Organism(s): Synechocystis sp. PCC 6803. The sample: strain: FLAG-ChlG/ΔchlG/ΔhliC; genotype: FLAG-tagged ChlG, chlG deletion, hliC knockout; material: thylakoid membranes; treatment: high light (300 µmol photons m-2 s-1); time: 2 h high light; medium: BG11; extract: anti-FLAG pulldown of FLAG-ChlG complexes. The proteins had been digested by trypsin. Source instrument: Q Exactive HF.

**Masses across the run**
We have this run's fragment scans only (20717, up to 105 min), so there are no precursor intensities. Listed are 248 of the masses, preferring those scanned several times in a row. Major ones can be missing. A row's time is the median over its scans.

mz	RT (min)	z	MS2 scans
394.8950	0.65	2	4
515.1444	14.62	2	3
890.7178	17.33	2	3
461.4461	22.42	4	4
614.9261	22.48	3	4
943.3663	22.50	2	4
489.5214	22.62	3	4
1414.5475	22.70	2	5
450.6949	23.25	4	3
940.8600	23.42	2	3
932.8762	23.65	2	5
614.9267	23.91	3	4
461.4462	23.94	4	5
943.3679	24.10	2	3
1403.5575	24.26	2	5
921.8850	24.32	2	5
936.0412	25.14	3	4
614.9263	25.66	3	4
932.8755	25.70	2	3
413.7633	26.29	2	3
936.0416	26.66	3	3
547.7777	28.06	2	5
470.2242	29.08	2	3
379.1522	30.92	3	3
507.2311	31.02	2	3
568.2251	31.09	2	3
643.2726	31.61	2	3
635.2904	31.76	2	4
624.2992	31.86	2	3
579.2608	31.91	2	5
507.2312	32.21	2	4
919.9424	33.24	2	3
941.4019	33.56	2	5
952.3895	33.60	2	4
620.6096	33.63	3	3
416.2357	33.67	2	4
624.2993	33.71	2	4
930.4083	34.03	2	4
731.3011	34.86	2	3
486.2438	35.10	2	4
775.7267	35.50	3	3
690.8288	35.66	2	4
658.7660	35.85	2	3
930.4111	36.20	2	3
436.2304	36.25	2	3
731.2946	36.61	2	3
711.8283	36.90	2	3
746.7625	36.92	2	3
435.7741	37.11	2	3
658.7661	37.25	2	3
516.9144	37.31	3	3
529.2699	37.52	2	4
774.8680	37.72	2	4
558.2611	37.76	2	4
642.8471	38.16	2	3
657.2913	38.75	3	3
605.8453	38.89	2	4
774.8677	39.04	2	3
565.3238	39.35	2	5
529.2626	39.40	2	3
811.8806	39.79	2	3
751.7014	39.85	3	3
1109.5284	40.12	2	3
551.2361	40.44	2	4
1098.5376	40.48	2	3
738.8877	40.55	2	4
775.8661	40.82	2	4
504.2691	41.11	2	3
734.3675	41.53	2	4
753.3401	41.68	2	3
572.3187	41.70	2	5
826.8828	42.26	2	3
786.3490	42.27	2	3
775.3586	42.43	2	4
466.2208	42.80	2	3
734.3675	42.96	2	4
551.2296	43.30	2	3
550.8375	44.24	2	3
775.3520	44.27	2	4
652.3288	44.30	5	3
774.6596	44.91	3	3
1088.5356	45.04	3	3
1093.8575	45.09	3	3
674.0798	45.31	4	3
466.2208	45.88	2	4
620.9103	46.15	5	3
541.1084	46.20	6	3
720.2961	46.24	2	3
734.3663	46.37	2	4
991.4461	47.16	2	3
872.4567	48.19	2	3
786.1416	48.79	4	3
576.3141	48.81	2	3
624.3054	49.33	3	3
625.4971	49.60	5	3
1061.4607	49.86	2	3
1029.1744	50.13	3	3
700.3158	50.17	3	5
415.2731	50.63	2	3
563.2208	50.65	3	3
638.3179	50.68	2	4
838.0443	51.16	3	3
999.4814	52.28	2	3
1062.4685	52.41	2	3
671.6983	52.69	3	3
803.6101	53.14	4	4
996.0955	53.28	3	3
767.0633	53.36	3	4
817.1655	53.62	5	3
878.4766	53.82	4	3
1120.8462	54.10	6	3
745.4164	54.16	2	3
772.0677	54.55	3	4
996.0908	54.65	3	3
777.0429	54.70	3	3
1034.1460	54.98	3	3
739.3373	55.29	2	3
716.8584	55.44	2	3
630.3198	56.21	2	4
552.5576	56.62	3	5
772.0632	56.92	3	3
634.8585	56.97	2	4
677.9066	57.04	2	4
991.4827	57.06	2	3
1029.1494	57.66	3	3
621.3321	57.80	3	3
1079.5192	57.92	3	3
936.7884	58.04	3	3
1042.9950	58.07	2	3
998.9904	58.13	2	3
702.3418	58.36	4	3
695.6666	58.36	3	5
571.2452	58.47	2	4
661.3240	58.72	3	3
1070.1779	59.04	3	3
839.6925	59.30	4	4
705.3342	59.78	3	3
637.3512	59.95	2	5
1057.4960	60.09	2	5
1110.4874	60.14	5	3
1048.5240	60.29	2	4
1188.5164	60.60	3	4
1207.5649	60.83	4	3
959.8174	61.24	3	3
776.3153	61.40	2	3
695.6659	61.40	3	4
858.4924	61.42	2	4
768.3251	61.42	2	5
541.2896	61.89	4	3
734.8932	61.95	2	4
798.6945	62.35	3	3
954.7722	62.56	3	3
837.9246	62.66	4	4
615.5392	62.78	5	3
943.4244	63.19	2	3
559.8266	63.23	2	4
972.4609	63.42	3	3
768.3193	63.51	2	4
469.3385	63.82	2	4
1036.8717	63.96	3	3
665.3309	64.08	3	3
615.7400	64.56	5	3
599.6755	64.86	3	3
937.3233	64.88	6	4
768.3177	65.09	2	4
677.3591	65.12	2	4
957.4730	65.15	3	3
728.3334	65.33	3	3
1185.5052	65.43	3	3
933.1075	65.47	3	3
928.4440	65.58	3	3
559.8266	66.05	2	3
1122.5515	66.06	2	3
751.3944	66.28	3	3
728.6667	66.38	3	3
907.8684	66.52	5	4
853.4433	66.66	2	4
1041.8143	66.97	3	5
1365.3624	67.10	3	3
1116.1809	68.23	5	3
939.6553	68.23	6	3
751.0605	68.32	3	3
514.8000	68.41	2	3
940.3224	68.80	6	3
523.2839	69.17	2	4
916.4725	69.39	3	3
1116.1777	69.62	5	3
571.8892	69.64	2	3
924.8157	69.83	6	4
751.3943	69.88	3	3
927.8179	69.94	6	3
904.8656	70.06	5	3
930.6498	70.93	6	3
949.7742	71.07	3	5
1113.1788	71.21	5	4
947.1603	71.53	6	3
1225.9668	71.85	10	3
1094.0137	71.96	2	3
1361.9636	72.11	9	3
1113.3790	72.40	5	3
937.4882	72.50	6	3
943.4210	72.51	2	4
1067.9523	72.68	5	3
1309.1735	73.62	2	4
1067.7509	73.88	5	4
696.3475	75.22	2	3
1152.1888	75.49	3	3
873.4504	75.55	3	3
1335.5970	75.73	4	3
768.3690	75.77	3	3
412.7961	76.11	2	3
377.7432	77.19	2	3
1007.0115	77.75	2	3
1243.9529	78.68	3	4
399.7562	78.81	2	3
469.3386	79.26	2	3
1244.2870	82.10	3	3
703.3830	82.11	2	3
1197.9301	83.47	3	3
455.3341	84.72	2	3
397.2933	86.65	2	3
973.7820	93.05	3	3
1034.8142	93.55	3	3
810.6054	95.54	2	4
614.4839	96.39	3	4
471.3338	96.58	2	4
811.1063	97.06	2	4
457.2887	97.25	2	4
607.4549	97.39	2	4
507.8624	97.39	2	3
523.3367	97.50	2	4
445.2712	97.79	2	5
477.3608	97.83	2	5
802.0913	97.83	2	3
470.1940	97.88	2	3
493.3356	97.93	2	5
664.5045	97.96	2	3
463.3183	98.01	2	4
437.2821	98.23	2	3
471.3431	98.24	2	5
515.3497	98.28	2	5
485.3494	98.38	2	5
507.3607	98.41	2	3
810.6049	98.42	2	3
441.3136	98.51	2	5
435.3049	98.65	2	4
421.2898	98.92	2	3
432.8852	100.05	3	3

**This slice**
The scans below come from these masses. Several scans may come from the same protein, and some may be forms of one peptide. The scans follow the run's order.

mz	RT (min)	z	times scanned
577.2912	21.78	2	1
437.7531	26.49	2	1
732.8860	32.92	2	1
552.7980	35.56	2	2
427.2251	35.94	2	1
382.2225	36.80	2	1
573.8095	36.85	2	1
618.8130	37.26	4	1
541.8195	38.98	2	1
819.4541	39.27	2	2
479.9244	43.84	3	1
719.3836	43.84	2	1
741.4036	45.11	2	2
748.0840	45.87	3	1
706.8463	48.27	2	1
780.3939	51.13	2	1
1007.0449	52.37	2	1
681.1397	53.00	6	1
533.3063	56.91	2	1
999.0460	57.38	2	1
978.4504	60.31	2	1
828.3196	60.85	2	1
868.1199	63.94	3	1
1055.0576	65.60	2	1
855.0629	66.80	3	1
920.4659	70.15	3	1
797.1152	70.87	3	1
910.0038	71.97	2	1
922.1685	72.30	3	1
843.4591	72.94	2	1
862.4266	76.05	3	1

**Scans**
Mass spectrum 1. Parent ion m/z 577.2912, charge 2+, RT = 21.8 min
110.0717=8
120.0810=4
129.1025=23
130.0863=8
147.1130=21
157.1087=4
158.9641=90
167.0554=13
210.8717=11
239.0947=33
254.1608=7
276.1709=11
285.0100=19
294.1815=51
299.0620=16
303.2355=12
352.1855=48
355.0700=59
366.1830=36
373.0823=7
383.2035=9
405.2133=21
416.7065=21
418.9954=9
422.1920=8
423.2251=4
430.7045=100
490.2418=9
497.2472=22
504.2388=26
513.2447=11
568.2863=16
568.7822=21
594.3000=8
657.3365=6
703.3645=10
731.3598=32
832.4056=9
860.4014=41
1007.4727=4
Interpreted peaks: {"y1": 147.1130, "y2": 294.1815, "y3": 423.2251, "y5": 657.3365, "b2": 254.1608, "b3": 383.2035, "b4": 497.2472, "b5": 594.3000, "b6": 731.3598, "b6 2+": 366.1830, "b7": 860.4014, "b7 2+": 430.7045, "b8": 1007.4727, "b8 2+": 504.2388, "y1-H2O": 129.1025, "y1-NH3": 130.0863, "y2-H2O": 276.1709, "y3-H2O": 405.2133, "b7-NH3 2+": 422.1920, "a6": 703.3645, "a7": 832.4056, "precursor-H2O 2+": 568.2863, "precursor-NH3 2+": 568.7822, "immonium H": 110.0717, "immonium F": 120.0810}
Sequence: RPENPHEFK
Reliability: near certain
From: Large ribosomal subunit protein uL29 (rpmC, P73312)

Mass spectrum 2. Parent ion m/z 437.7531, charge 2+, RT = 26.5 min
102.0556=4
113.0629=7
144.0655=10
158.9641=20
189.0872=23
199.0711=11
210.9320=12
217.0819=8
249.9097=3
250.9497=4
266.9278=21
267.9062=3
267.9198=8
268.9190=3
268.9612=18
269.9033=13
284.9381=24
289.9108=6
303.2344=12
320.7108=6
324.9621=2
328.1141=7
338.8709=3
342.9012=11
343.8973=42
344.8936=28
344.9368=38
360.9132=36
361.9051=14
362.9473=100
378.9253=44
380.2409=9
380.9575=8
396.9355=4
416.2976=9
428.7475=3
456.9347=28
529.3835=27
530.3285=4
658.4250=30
Interpreted peaks: {"y3": 416.2976, "y4": 529.3835, "y5": 658.4250, "y6 2+": 380.2409, "b2": 217.0819, "y5-H2O 2+": 320.7108, "b2-H2O": 199.0711, "b3-H2O": 328.1141, "a2": 189.0872, "precursor-H2O 2+": 428.7475, "immonium E": 102.0556}
Sequence: DTELLRK
Reliability: very likely
From: Small ribosomal subunit protein bS18 (rpsR, P48946)

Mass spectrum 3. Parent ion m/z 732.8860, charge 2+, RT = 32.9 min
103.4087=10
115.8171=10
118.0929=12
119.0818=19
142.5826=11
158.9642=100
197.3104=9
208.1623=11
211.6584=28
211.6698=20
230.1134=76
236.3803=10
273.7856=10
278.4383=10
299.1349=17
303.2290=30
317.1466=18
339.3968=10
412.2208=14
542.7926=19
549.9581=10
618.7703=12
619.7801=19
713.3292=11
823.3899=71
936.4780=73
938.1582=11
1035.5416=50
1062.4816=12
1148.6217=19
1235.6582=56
Interpreted peaks: {"y8": 823.3899, "y9": 936.4780, "y10": 1035.5416, "y11": 1148.6217, "y12": 1235.6582, "b2": 230.1134, "b3": 317.1466, "b3-H2O": 299.1349, "b4-H2O": 412.2208}
Sequence: TQSLVISSQSSTAR
Reliability: very likely
From: D-fructose 1,6-bisphosphatase class 2/sedoheptulose 1,7-bisphosphatase (slr2094, P73922)

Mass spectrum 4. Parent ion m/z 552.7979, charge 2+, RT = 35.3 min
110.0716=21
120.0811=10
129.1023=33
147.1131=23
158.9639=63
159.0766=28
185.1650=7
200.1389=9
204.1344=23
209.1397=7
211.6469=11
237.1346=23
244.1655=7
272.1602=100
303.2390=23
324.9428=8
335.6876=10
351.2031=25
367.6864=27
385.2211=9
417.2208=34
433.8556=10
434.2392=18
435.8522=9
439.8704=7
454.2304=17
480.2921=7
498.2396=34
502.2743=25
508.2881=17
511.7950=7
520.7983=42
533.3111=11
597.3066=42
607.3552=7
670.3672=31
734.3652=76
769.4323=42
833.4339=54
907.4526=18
Interpreted peaks: {"y1": 147.1131, "y2": 204.1344, "y3": 351.2031, "y4": 498.2396, "y5": 597.3066, "y6": 734.3652, "y6 2+": 367.6864, "y7": 833.4339, "y7 2+": 417.2208, "y9 2+": 502.2743, "b2": 159.0766, "b3": 272.1602, "b5": 508.2881, "b6": 607.3552, "y1-H2O": 129.1023, "y4-CH4SO": 434.2392, "y5-CH4SO": 533.3111, "y6-CH4SO": 670.3672, "y6-CH4SO 2+": 335.6876, "y7-CH4SO": 769.4323, "y7-CH4SO 2+": 385.2211, "a3": 244.1655, "a5": 480.2921, "precursor-CH4SO 2+": 520.7983, "int. VH-CO": 209.1397, "int. VH": 237.1346, "immonium H": 110.0716, "immonium F": 120.0811}
Sequence: TGIVHVM(ox)FGK
Reliability: near certain
From: Large ribosomal subunit protein uL1 (rplA, P36236)

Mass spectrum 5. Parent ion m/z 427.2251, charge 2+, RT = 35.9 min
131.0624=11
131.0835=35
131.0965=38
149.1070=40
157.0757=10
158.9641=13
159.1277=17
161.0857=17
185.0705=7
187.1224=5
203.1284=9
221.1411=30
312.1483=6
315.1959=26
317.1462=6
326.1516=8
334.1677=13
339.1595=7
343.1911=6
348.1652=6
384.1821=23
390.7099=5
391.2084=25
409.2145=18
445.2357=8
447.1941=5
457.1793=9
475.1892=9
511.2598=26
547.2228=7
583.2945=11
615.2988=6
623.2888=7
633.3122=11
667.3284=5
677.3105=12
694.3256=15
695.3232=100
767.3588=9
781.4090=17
Interpreted peaks: nothing assigned
Sequence: no confident match

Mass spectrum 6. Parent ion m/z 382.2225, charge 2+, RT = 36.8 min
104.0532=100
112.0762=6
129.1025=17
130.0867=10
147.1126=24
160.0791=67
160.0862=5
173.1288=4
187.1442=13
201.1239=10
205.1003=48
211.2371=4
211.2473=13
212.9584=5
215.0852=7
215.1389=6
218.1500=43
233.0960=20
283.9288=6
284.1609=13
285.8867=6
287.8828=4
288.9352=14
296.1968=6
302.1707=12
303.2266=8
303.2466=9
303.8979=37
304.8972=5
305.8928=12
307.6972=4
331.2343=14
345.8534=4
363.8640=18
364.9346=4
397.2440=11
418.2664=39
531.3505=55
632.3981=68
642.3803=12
Interpreted peaks: {"y1": 147.1126, "y2": 218.1500, "y3": 331.2343, "y4": 418.2664, "y5": 531.3505, "y6": 632.3981, "b2": 233.0960, "y1-H2O": 129.1025, "y1-NH3": 130.0867, "y2-NH3": 201.1239, "y6-H2O 2+": 307.6972, "b2-H2O": 215.0852, "a2": 205.1003, "int. TL-CO": 187.1442, "int. TL": 215.1389, "int. TLS-H2O": 284.1609, "int. TLS": 302.1707, "immonium M": 104.0532}
Sequence: MTLSIAK
Reliability: near certain
From: Small ribosomal subunit protein uS8 (rpsH, P73307)

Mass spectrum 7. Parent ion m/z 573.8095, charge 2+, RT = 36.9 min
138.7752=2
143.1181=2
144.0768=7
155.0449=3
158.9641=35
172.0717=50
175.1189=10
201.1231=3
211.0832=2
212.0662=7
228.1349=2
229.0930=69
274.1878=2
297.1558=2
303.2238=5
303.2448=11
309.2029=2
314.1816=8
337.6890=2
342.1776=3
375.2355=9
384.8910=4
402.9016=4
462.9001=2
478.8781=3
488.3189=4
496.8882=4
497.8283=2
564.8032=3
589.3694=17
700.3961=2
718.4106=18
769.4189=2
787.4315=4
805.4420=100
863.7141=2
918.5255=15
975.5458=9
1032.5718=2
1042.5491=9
Interpreted peaks: {"y1": 175.1189, "y2": 274.1878, "y3": 375.2355, "y4": 488.3189, "y5": 589.3694, "y6": 718.4106, "y7": 805.4420, "y8": 918.5255, "y9": 975.5458, "y10": 1032.5718, "b2": 172.0717, "b3": 229.0930, "b4": 342.1776, "y6-H2O": 700.3961, "y7-H2O": 787.4315, "b2-NH3": 155.0449, "b3-H2O": 211.0832, "b3-NH3": 212.0662, "a2": 144.0768, "a4": 314.1816, "precursor-H2O 2+": 564.8032, "int. IS": 201.1231, "int. GGI": 228.1349}
Sequence: NGGISETITVR
Reliability: near certain
From: Large ribosomal subunit protein bL19 (rplS, P36239)

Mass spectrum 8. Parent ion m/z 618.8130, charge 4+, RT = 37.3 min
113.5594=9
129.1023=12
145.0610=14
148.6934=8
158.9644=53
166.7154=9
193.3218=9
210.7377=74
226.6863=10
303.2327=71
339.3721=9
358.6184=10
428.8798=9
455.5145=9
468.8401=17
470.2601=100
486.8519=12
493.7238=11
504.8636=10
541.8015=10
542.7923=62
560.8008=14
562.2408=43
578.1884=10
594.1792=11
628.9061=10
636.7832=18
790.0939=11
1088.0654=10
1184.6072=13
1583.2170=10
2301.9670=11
Interpreted peaks: {"y4": 470.2601, "b2": 145.0610, "y1-H2O": 129.1023}
Sequence: SGQSIM(ox)KPIYNHETGLLDPPEK selected as M+2
Reliability: toss-up
From: Phosphoribulokinase (prk, P37101), if the peptide is right

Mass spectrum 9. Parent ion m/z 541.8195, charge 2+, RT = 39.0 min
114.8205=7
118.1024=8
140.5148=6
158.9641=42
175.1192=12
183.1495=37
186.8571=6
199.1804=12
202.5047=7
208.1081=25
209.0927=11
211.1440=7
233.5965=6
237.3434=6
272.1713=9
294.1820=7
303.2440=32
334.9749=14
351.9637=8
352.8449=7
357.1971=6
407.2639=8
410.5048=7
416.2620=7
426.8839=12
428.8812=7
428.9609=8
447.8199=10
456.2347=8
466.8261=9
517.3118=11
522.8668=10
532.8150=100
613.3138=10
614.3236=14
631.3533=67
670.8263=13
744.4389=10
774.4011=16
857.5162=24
Interpreted peaks: {"y1": 175.1192, "y3": 416.2620, "y4": 517.3118, "y5": 631.3533, "y6": 744.4389, "y7": 857.5162, "y5-NH3": 614.3236, "b2-H2O": 208.1081, "b2-NH3": 209.0927, "precursor-H2O 2+": 532.8150, "int. PL-CO": 183.1495, "int. PL": 211.1440}
Sequence: QPLINTLQR
Reliability: near certain
From: Small ribosomal subunit protein uS8 (rpsH, P73307)

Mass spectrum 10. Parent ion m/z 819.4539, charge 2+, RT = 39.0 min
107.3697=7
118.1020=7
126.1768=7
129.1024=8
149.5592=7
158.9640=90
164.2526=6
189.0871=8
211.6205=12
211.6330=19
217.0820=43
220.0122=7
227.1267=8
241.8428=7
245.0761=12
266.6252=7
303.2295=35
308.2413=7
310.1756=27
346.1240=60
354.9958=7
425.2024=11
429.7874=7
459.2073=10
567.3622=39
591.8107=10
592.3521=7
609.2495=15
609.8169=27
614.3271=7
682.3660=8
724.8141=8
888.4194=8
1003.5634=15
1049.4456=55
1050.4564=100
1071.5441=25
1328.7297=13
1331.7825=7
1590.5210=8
Interpreted peaks: {"y2": 310.1756, "y3": 425.2024, "y9": 1071.5441, "b5": 567.3622, "b9": 1003.5634, "b12": 1328.7297, "y1-H2O": 129.1024}
Sequence: RLSPLPPNQPIDYK
Reliability: very likely
From: Small ribosomal subunit protein bS18 (rpsR, P48946)

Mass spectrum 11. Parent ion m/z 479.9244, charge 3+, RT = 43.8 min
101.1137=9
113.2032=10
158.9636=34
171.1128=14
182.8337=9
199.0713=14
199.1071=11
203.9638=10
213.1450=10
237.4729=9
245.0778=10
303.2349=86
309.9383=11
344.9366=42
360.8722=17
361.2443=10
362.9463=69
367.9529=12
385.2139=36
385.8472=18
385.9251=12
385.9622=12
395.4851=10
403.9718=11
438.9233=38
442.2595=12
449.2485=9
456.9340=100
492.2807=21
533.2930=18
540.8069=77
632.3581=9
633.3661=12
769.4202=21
Interpreted peaks: {"y3": 361.2443, "y5": 533.2930, "y6": 632.3581, "y7": 769.4202, "y7 2+": 385.2139, "y9 2+": 492.2807, "y10 2+": 540.8069, "y10 3+": 360.8722, "b2": 245.0778, "int. PTIH": 449.2485}
Sequence: EDLPTIHVGDTIK
Reliability: near certain
From: Large ribosomal subunit protein bL19 (rplS, P36239)

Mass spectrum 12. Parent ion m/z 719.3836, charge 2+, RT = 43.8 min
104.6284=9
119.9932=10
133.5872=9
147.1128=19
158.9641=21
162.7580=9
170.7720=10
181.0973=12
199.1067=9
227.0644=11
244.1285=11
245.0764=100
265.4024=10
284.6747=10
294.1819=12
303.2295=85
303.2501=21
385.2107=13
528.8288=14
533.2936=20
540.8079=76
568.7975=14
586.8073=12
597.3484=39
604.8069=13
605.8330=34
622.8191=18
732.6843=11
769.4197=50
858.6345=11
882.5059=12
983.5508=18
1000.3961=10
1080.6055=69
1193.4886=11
Same neutral mass as scan 11, at another charge and at about the same time. Recurring here: scan 11's b2, y5, y7, y7 2+ and y10 2+.
Interpreted peaks: {"y1": 147.1128, "y5": 533.2936, "y7": 769.4197, "y7 2+": 385.2107, "y8": 882.5059, "y9": 983.5508, "y10": 1080.6055, "y10 2+": 540.8079, "y11 2+": 597.3484, "b2": 245.0764, "b2-H2O": 227.0644, "int. PT-H2O": 181.0973, "int. PT": 199.1067}
Sequence: EDLPTIHVGDTIK
Reliability: near certain
From: Large ribosomal subunit protein bL19 (rplS, P36239)

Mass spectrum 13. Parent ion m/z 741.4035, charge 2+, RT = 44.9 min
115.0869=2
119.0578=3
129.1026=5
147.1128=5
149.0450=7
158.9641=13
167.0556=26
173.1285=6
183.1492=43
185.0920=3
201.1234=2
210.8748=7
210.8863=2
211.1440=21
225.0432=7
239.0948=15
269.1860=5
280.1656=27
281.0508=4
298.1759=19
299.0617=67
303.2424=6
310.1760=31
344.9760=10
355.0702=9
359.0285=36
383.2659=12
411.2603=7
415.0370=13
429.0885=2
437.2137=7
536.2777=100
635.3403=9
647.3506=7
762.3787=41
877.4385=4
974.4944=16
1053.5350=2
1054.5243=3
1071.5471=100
Against scan 10, this peptide measures about 156.10 Da lighter. Shared peaks include that scan's y2 and y9. Shifted by that mass: scan 10's b5 to 411.2603 (b4 here).
Interpreted peaks: {"y1": 147.1128, "y2": 310.1760, "y5": 635.3403, "y7": 877.4385, "y8": 974.4944, "y9": 1071.5471, "y9 2+": 536.2777, "b2": 201.1234, "b3": 298.1759, "b4": 411.2603, "y1-H2O": 129.1026, "y9-H2O": 1053.5350, "y9-NH3": 1054.5243, "b3-H2O": 280.1656, "a2": 173.1285, "a4": 383.2659, "int. PL-CO": 183.1492, "int. SP": 185.0920, "int. PL": 211.1440, "int. PPNQ": 437.2137, "int. PLPPNQ": 647.3506}
Sequence: LSPLPPNQPIDYK
Reliability: near certain
From: Small ribosomal subunit protein bS18 (rpsR, P48946)

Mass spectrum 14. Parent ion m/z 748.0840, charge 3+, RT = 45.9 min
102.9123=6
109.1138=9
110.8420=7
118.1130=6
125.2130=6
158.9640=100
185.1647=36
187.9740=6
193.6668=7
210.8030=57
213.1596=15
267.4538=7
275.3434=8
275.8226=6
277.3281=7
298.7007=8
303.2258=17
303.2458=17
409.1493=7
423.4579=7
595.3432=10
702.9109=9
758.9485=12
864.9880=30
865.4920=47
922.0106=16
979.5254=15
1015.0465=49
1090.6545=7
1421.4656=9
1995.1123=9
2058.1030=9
Interpreted peaks: {"y10 2+": 595.3432, "y13 2+": 758.9485, "y15 2+": 864.9880, "y16 2+": 922.0106, "y17 2+": 979.5254, "y18 2+": 1015.0465, "b2": 213.1596, "a2": 185.1647, "y15 2+ iso1": 865.4920}
Sequence: LVADNPDLTLPDRPITVVHR selected as M+1
Reliability: very likely
From: Phosphate-binding protein (pstS, Q55199)

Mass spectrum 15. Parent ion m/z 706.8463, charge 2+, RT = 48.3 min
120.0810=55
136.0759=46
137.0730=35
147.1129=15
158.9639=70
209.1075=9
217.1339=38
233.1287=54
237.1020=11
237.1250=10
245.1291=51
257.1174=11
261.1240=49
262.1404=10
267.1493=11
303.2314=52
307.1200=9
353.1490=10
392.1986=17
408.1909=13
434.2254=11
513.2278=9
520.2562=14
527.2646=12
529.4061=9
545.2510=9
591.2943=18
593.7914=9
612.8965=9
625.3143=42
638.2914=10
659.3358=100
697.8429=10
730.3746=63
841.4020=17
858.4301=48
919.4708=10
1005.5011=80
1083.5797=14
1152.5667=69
Interpreted peaks: {"y1": 147.1129, "y2": 262.1404, "y4": 434.2254, "y6": 659.3358, "y7": 730.3746, "y8": 858.4301, "y9": 1005.5011, "y10": 1152.5667, "y11 2+": 625.3143, "b2": 261.1240, "b3": 408.1909, "y5-NH3": 545.2510, "y8-NH3": 841.4020, "a2": 233.1287, "precursor-H2O 2+": 697.8429, "int. PF-CO": 217.1339, "int. PF": 245.1291, "int. PFF": 392.1986, "int. PQTAD": 513.2278, "int. PFFQ": 520.2562, "int. PFFQA": 591.2943, "immonium F": 120.0810, "immonium Y": 136.0759}
Sequence: YPFFQAPQTADK
Reliability: near certain
From: S-layer protein (sll1951, P73817)

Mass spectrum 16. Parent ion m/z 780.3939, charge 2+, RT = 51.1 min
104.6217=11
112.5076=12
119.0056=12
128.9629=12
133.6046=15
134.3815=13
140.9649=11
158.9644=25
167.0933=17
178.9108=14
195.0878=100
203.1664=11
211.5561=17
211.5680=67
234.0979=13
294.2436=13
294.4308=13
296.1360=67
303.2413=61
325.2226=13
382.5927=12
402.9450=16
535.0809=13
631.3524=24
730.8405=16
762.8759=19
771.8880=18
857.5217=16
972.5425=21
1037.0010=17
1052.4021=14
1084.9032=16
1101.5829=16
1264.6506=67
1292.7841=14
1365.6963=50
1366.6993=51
Interpreted peaks: {"y6": 631.3524, "y8": 857.5217, "y9": 972.5425, "y10": 1101.5829, "y11": 1264.6506, "y12": 1365.6963, "b2": 195.0878, "b3": 296.1360, "a2": 167.0933, "precursor-NH3 2+": 771.8880, "y12 iso1": 1366.6993}
Sequence: GHTYEDILASINAR
Reliability: very likely
From: Phosphoribulokinase (prk, P37101)

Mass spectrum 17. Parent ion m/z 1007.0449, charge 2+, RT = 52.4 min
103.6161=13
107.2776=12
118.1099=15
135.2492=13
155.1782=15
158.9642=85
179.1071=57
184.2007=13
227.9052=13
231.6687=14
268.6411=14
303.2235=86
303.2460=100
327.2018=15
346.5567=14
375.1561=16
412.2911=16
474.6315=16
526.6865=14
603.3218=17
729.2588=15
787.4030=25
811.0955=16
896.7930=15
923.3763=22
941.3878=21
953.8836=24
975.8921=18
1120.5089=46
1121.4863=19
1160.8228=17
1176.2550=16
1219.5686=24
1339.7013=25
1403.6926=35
Interpreted peaks: {"y10": 1120.5089, "y11": 1219.5686, "y13": 1403.6926, "y15 2+": 787.4030, "b4": 327.2018, "y13-CH4SO": 1339.7013}
Sequence: VLGGIGIAIVSTSHGIM(ox)TDR
Reliability: very likely
From: Small ribosomal subunit protein uS8 (rpsH, P73307)

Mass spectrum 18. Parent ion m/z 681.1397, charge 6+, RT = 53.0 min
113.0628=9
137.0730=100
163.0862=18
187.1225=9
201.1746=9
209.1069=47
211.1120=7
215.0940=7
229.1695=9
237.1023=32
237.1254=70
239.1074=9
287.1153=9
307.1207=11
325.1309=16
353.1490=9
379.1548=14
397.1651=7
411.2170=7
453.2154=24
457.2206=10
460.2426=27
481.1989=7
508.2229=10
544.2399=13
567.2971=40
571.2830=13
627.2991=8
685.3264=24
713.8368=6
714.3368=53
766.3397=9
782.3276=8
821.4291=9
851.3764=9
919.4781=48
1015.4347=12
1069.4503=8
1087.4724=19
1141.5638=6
Interpreted peaks: nothing assigned
Sequence: unknown

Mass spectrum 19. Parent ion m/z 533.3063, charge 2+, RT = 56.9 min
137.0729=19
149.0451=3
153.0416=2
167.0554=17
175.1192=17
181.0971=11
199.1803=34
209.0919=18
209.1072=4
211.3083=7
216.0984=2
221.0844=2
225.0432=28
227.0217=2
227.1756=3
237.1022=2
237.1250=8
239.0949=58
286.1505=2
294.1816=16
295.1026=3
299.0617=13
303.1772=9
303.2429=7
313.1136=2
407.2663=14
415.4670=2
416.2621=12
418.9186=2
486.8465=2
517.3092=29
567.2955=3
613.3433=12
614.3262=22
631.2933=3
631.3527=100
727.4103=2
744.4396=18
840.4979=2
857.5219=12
Relative to scan 9, this peptide measures about 17.03 Da lighter. The peaks in common include that scan's y1, y3, y4, y5, y6 and y7.
Interpreted peaks: {"y1": 175.1192, "y2": 303.1772, "y3": 416.2621, "y4": 517.3092, "y5": 631.3527, "y6": 744.4396, "y7": 857.5219, "b2": 209.0919, "y2-NH3": 286.1505, "y5-H2O": 613.3433, "y5-NH3": 614.3262, "y6-NH3": 727.4103, "y7-NH3": 840.4979, "a2": 181.0971, "a3": 294.1816, "int. LI-CO": 199.1803, "int. NT": 216.0984, "int. LI": 227.1756}
Sequence: (pyro)-QPLINTLQR
Reliability: near certain
From: Small ribosomal subunit protein uS8 (rpsH, P73307)

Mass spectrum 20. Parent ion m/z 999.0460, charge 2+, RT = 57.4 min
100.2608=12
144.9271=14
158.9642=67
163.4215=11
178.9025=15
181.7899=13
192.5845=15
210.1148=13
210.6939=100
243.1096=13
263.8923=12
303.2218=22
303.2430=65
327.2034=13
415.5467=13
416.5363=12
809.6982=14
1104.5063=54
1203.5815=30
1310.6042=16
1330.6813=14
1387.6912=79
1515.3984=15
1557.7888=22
Relative to scan 17, this peptide measures about 16.00 Da lighter. Shared peaks include that scan's b4. Shifted by that mass: scan 17's y10 to 1104.5063, y11 to 1203.5815, y13 to 1387.6912.
Interpreted peaks: {"y10": 1104.5063, "y11": 1203.5815, "y13": 1387.6912, "y15": 1557.7888, "b4": 327.2034}
Sequence: VLGGIGIAIVSTSHGIMTDR
Reliability: very likely
From: Small ribosomal subunit protein uS8 (rpsH, P73307)

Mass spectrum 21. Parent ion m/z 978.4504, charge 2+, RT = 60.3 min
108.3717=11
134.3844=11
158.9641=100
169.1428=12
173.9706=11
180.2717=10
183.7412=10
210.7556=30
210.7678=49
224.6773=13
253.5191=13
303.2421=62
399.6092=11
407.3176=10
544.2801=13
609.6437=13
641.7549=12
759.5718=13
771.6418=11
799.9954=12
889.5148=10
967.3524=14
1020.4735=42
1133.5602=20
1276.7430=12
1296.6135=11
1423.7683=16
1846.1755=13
Interpreted peaks: {"y9": 1020.4735, "y10": 1133.5602, "y11": 1296.6135}
Sequence: DDAPM(ox)LYIGEEVGIC(cam)TR selected as M+1
Reliability: toss-up
From: D-fructose 1,6-bisphosphatase class 2/sedoheptulose 1,7-bisphosphatase (slr2094, P73922), if the peptide is right

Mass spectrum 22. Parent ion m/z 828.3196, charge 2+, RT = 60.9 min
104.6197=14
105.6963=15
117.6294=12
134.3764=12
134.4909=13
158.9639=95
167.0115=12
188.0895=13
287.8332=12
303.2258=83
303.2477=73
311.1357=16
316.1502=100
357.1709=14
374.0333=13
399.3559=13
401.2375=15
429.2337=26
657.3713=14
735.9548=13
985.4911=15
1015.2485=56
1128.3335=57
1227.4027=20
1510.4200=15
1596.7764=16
Interpreted peaks: nothing assigned
Sequence: not identified

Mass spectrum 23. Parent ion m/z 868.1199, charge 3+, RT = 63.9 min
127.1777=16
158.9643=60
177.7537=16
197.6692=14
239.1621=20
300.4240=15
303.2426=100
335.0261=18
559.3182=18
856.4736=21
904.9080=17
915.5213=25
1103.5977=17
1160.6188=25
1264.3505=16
Interpreted peaks: {"y5": 559.3182, "y9": 915.5213, "y11": 1103.5977, "y12": 1160.6188, "y17 2+": 856.4736}
Sequence: ASTQAIDGFPVVQQGSTATALLVGDR
Reliability: toss-up
From: Slr0695 protein (slr0695, P72967), if the peptide is right

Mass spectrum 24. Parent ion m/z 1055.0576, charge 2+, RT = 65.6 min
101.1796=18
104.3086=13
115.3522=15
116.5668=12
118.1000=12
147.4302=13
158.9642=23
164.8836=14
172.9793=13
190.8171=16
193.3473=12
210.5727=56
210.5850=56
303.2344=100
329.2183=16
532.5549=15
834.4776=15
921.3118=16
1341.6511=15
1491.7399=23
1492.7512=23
Interpreted peaks: {"y7": 834.4776, "y13": 1491.7399, "y13 iso1": 1492.7512}
Sequence: VTGVFISQQEANGFLQELK selected as M+1
Reliability: toss-up
From: Slr0924 protein (slr0924, Q55386), if the peptide is right

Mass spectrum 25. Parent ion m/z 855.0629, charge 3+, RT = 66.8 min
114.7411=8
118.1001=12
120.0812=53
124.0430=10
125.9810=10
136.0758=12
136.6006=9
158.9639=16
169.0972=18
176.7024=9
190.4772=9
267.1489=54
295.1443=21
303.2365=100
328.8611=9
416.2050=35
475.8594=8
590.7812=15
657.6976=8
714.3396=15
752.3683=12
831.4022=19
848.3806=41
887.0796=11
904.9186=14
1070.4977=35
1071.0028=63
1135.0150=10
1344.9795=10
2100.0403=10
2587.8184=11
Interpreted peaks: {"y6": 831.4022, "y6 2+": 416.2050, "y14 2+": 848.3806, "y15 2+": 904.9186, "y18 2+": 1070.4977, "y19 2+": 1135.0150, "b2": 295.1443, "a2": 267.1489, "int. PA": 169.0972, "immonium F": 120.0812, "immonium Y": 136.0758, "y18 2+ iso1": 1071.0028}
Sequence: FFEPAYLFDEGSTIDWRPC(cam)GR
Reliability: very likely
From: Phosphoribulokinase (prk, P37101)

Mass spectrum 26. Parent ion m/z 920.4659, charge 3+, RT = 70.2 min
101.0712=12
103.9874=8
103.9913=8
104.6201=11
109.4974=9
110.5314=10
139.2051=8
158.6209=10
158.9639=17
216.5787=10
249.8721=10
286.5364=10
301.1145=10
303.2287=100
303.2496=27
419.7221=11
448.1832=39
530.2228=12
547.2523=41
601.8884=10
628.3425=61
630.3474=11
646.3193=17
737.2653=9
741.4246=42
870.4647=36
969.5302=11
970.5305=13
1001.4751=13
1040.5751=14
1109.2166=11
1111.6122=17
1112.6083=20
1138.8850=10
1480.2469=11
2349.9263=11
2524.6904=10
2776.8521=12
Interpreted peaks: {"y5": 628.3425, "y6": 741.4246, "y7": 870.4647, "y8": 969.5302, "y9": 1040.5751, "y10": 1111.6122, "b3": 301.1145, "b4": 448.1832, "b5": 547.2523, "b6": 646.3193, "b5-NH3": 530.2228, "immonium Q": 101.0712, "y8 iso1": 970.5305, "y10 iso1": 1112.6083}
Sequence: DGQFVVPTDENASATLAAVELPENLR selected as M+3
Reliability: very likely
From: Phosphate-binding protein (pstS, Q55199)

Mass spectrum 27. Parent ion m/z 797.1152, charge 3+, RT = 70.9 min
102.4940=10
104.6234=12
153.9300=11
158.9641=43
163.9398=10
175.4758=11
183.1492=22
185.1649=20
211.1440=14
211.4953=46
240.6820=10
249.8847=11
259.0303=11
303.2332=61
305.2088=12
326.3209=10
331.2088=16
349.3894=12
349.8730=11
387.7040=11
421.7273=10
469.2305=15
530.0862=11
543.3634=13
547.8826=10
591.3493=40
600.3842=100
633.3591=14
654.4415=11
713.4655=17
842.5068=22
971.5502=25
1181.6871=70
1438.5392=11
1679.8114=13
Interpreted peaks: nothing assigned
Sequence: not identified

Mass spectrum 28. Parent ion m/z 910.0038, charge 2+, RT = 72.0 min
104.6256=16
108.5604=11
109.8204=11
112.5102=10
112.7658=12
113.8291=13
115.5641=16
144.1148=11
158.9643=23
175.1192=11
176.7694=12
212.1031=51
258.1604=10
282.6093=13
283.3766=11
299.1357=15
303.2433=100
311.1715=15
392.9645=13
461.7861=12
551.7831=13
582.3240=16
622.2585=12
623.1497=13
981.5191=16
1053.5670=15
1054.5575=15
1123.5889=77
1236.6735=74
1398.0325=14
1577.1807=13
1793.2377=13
Interpreted peaks: {"y1": 175.1192, "y8": 981.5191, "y10": 1123.5889, "y11": 1236.6735, "b6": 582.3240, "int. SPN": 299.1357, "int. PNV": 311.1715}
Sequence: ALSPNVIAALQIMYTGR selected as M+1
Reliability: very likely
From: S-layer protein (sll1951, P73817)

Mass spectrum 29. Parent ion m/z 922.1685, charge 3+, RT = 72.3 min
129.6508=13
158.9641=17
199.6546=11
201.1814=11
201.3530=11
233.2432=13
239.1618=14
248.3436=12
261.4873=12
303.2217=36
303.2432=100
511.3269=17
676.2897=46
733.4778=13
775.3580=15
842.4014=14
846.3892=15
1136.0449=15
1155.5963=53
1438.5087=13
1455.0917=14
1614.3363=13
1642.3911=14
Interpreted peaks: {"y6": 676.2897, "y7": 775.3580, "y8": 846.3892, "y11": 1155.5963, "b5": 511.3269}
Sequence: ILQGVPVFTIVDAQGAPLVAVGNDNEK
Reliability: toss-up
From: Slr0924 protein (slr0924, Q55386), if the peptide is right

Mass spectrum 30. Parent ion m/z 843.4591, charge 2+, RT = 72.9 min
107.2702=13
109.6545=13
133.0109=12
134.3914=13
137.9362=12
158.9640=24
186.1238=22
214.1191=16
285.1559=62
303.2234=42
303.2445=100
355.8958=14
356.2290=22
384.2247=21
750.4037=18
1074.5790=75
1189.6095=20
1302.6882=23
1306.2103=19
Interpreted peaks: {"y6": 750.4037, "y9": 1074.5790, "y10": 1189.6095, "y11": 1302.6882, "b3": 285.1559, "b4": 384.2247, "a4": 356.2290, "int. NV-CO": 186.1238, "int. NV": 214.1191}
Sequence: GLNVLDPQVVLDEFK
Reliability: very likely
From: Slr0013 protein (slr0013, Q55671)

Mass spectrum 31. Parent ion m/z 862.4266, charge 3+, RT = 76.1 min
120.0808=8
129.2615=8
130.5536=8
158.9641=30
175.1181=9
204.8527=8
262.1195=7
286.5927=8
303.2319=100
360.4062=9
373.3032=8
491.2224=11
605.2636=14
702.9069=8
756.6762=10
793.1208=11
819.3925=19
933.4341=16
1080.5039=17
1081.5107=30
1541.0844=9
Interpreted peaks: {"y1": 175.1181, "y4": 491.2224, "y5": 605.2636, "y7": 819.3925, "y8": 933.4341, "y9": 1080.5039, "immonium F": 120.0808, "y9 iso1": 1081.5107}
Sequence: SGNSFLSVAVVEGGSIFNTLNSNDR selected as M+1
Reliability: very likely
From: S-layer protein (sll1951, P73817)

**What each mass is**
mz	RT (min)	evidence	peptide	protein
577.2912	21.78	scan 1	RPENPHEFK	rpmC
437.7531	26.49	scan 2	DTELLRK	rpsR
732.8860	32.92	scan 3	TQSLVISSQSSTAR	slr2094
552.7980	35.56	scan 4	TGIVHVM(ox)FGK	rplA
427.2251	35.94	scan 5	unknown	-
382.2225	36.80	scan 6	MTLSIAK	rpsH
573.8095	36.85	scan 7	NGGISETITVR	rplS
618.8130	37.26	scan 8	SGQSIM(ox)KPIYNHETGLLDPPEK selected as M+2 (uncertain)	prk, if the peptide is right
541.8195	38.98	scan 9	QPLINTLQR	rpsH
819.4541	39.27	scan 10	RLSPLPPNQPIDYK	rpsR
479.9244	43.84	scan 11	EDLPTIHVGDTIK	rplS
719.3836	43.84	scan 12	EDLPTIHVGDTIK	rplS
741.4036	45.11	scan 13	LSPLPPNQPIDYK	rpsR
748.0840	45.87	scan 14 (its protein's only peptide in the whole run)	LVADNPDLTLPDRPITVVHR selected as M+1	pstS (rests on one peptide)
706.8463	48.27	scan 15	YPFFQAPQTADK	sll1951
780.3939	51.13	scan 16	GHTYEDILASINAR	prk
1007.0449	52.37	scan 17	VLGGIGIAIVSTSHGIM(ox)TDR	rpsH
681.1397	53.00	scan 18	unknown	-
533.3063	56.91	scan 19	(pyro)-QPLINTLQR	rpsH
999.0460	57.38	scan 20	VLGGIGIAIVSTSHGIMTDR	rpsH
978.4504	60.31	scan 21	DDAPM(ox)LYIGEEVGIC(cam)TR selected as M+1 (uncertain)	slr2094, if the peptide is right
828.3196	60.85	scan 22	unknown	-
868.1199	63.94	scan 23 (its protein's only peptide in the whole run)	ASTQAIDGFPVVQQGSTATALLVGDR (uncertain)	Slr0695 protein (P72967), if the peptide is right (rests on one peptide)
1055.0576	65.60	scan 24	VTGVFISQQEANGFLQELK selected as M+1 (uncertain)	Slr0924 protein (Q55386), if the peptide is right
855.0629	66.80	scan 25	FFEPAYLFDEGSTIDWRPC(cam)GR	prk
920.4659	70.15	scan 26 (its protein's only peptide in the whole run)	DGQFVVPTDENASATLAAVELPENLR selected as M+3	pstS (rests on one peptide)
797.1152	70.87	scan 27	unknown	-
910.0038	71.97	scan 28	ALSPNVIAALQIMYTGR selected as M+1	sll1951
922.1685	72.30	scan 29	ILQGVPVFTIVDAQGAPLVAVGNDNEK (uncertain)	Slr0924 protein (Q55386), if the peptide is right
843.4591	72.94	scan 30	GLNVLDPQVVLDEFK	Slr0013 protein (Q55671)
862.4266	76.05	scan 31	SGNSFLSVAVVEGGSIFNTLNSNDR selected as M+1	sll1951

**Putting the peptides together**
- Scans 2, 10 and 13: 3 peptides of Small ribosomal subunit protein bS18 (rpsR, P48946). These scans cover residues 7-27 of its 71 residues.
- Scans 6, 9, 17, 19 and 20: 3 peptides of Small ribosomal subunit protein uS8 (rpsH, P73307). These scans cover residues 32-38, 72-80 and 98-117 of its 133 residues.
- Scans 7, 11 and 12: 2 peptides of Large ribosomal subunit protein bL19 (rplS, P36239). These scans cover residues 19-31 and 56-66 of its 122 residues.
- Scans 14 and 26: 2 peptides of Phosphate-binding protein (pstS, Q55199). These scans cover residues 175-194 and 276-301 of its 383 residues.
- Scans 15, 28 and 31: 3 peptides of S-layer protein (sll1951, P73817). These scans cover residues 2-18, 54-65 and 478-502 of its 1741 residues.
- Scans 16 and 25: 2 peptides of Phosphoribulokinase (prk, P37101). These scans cover residues 151-164 and 211-231 of its 332 residues. Scan 8 may belong here too.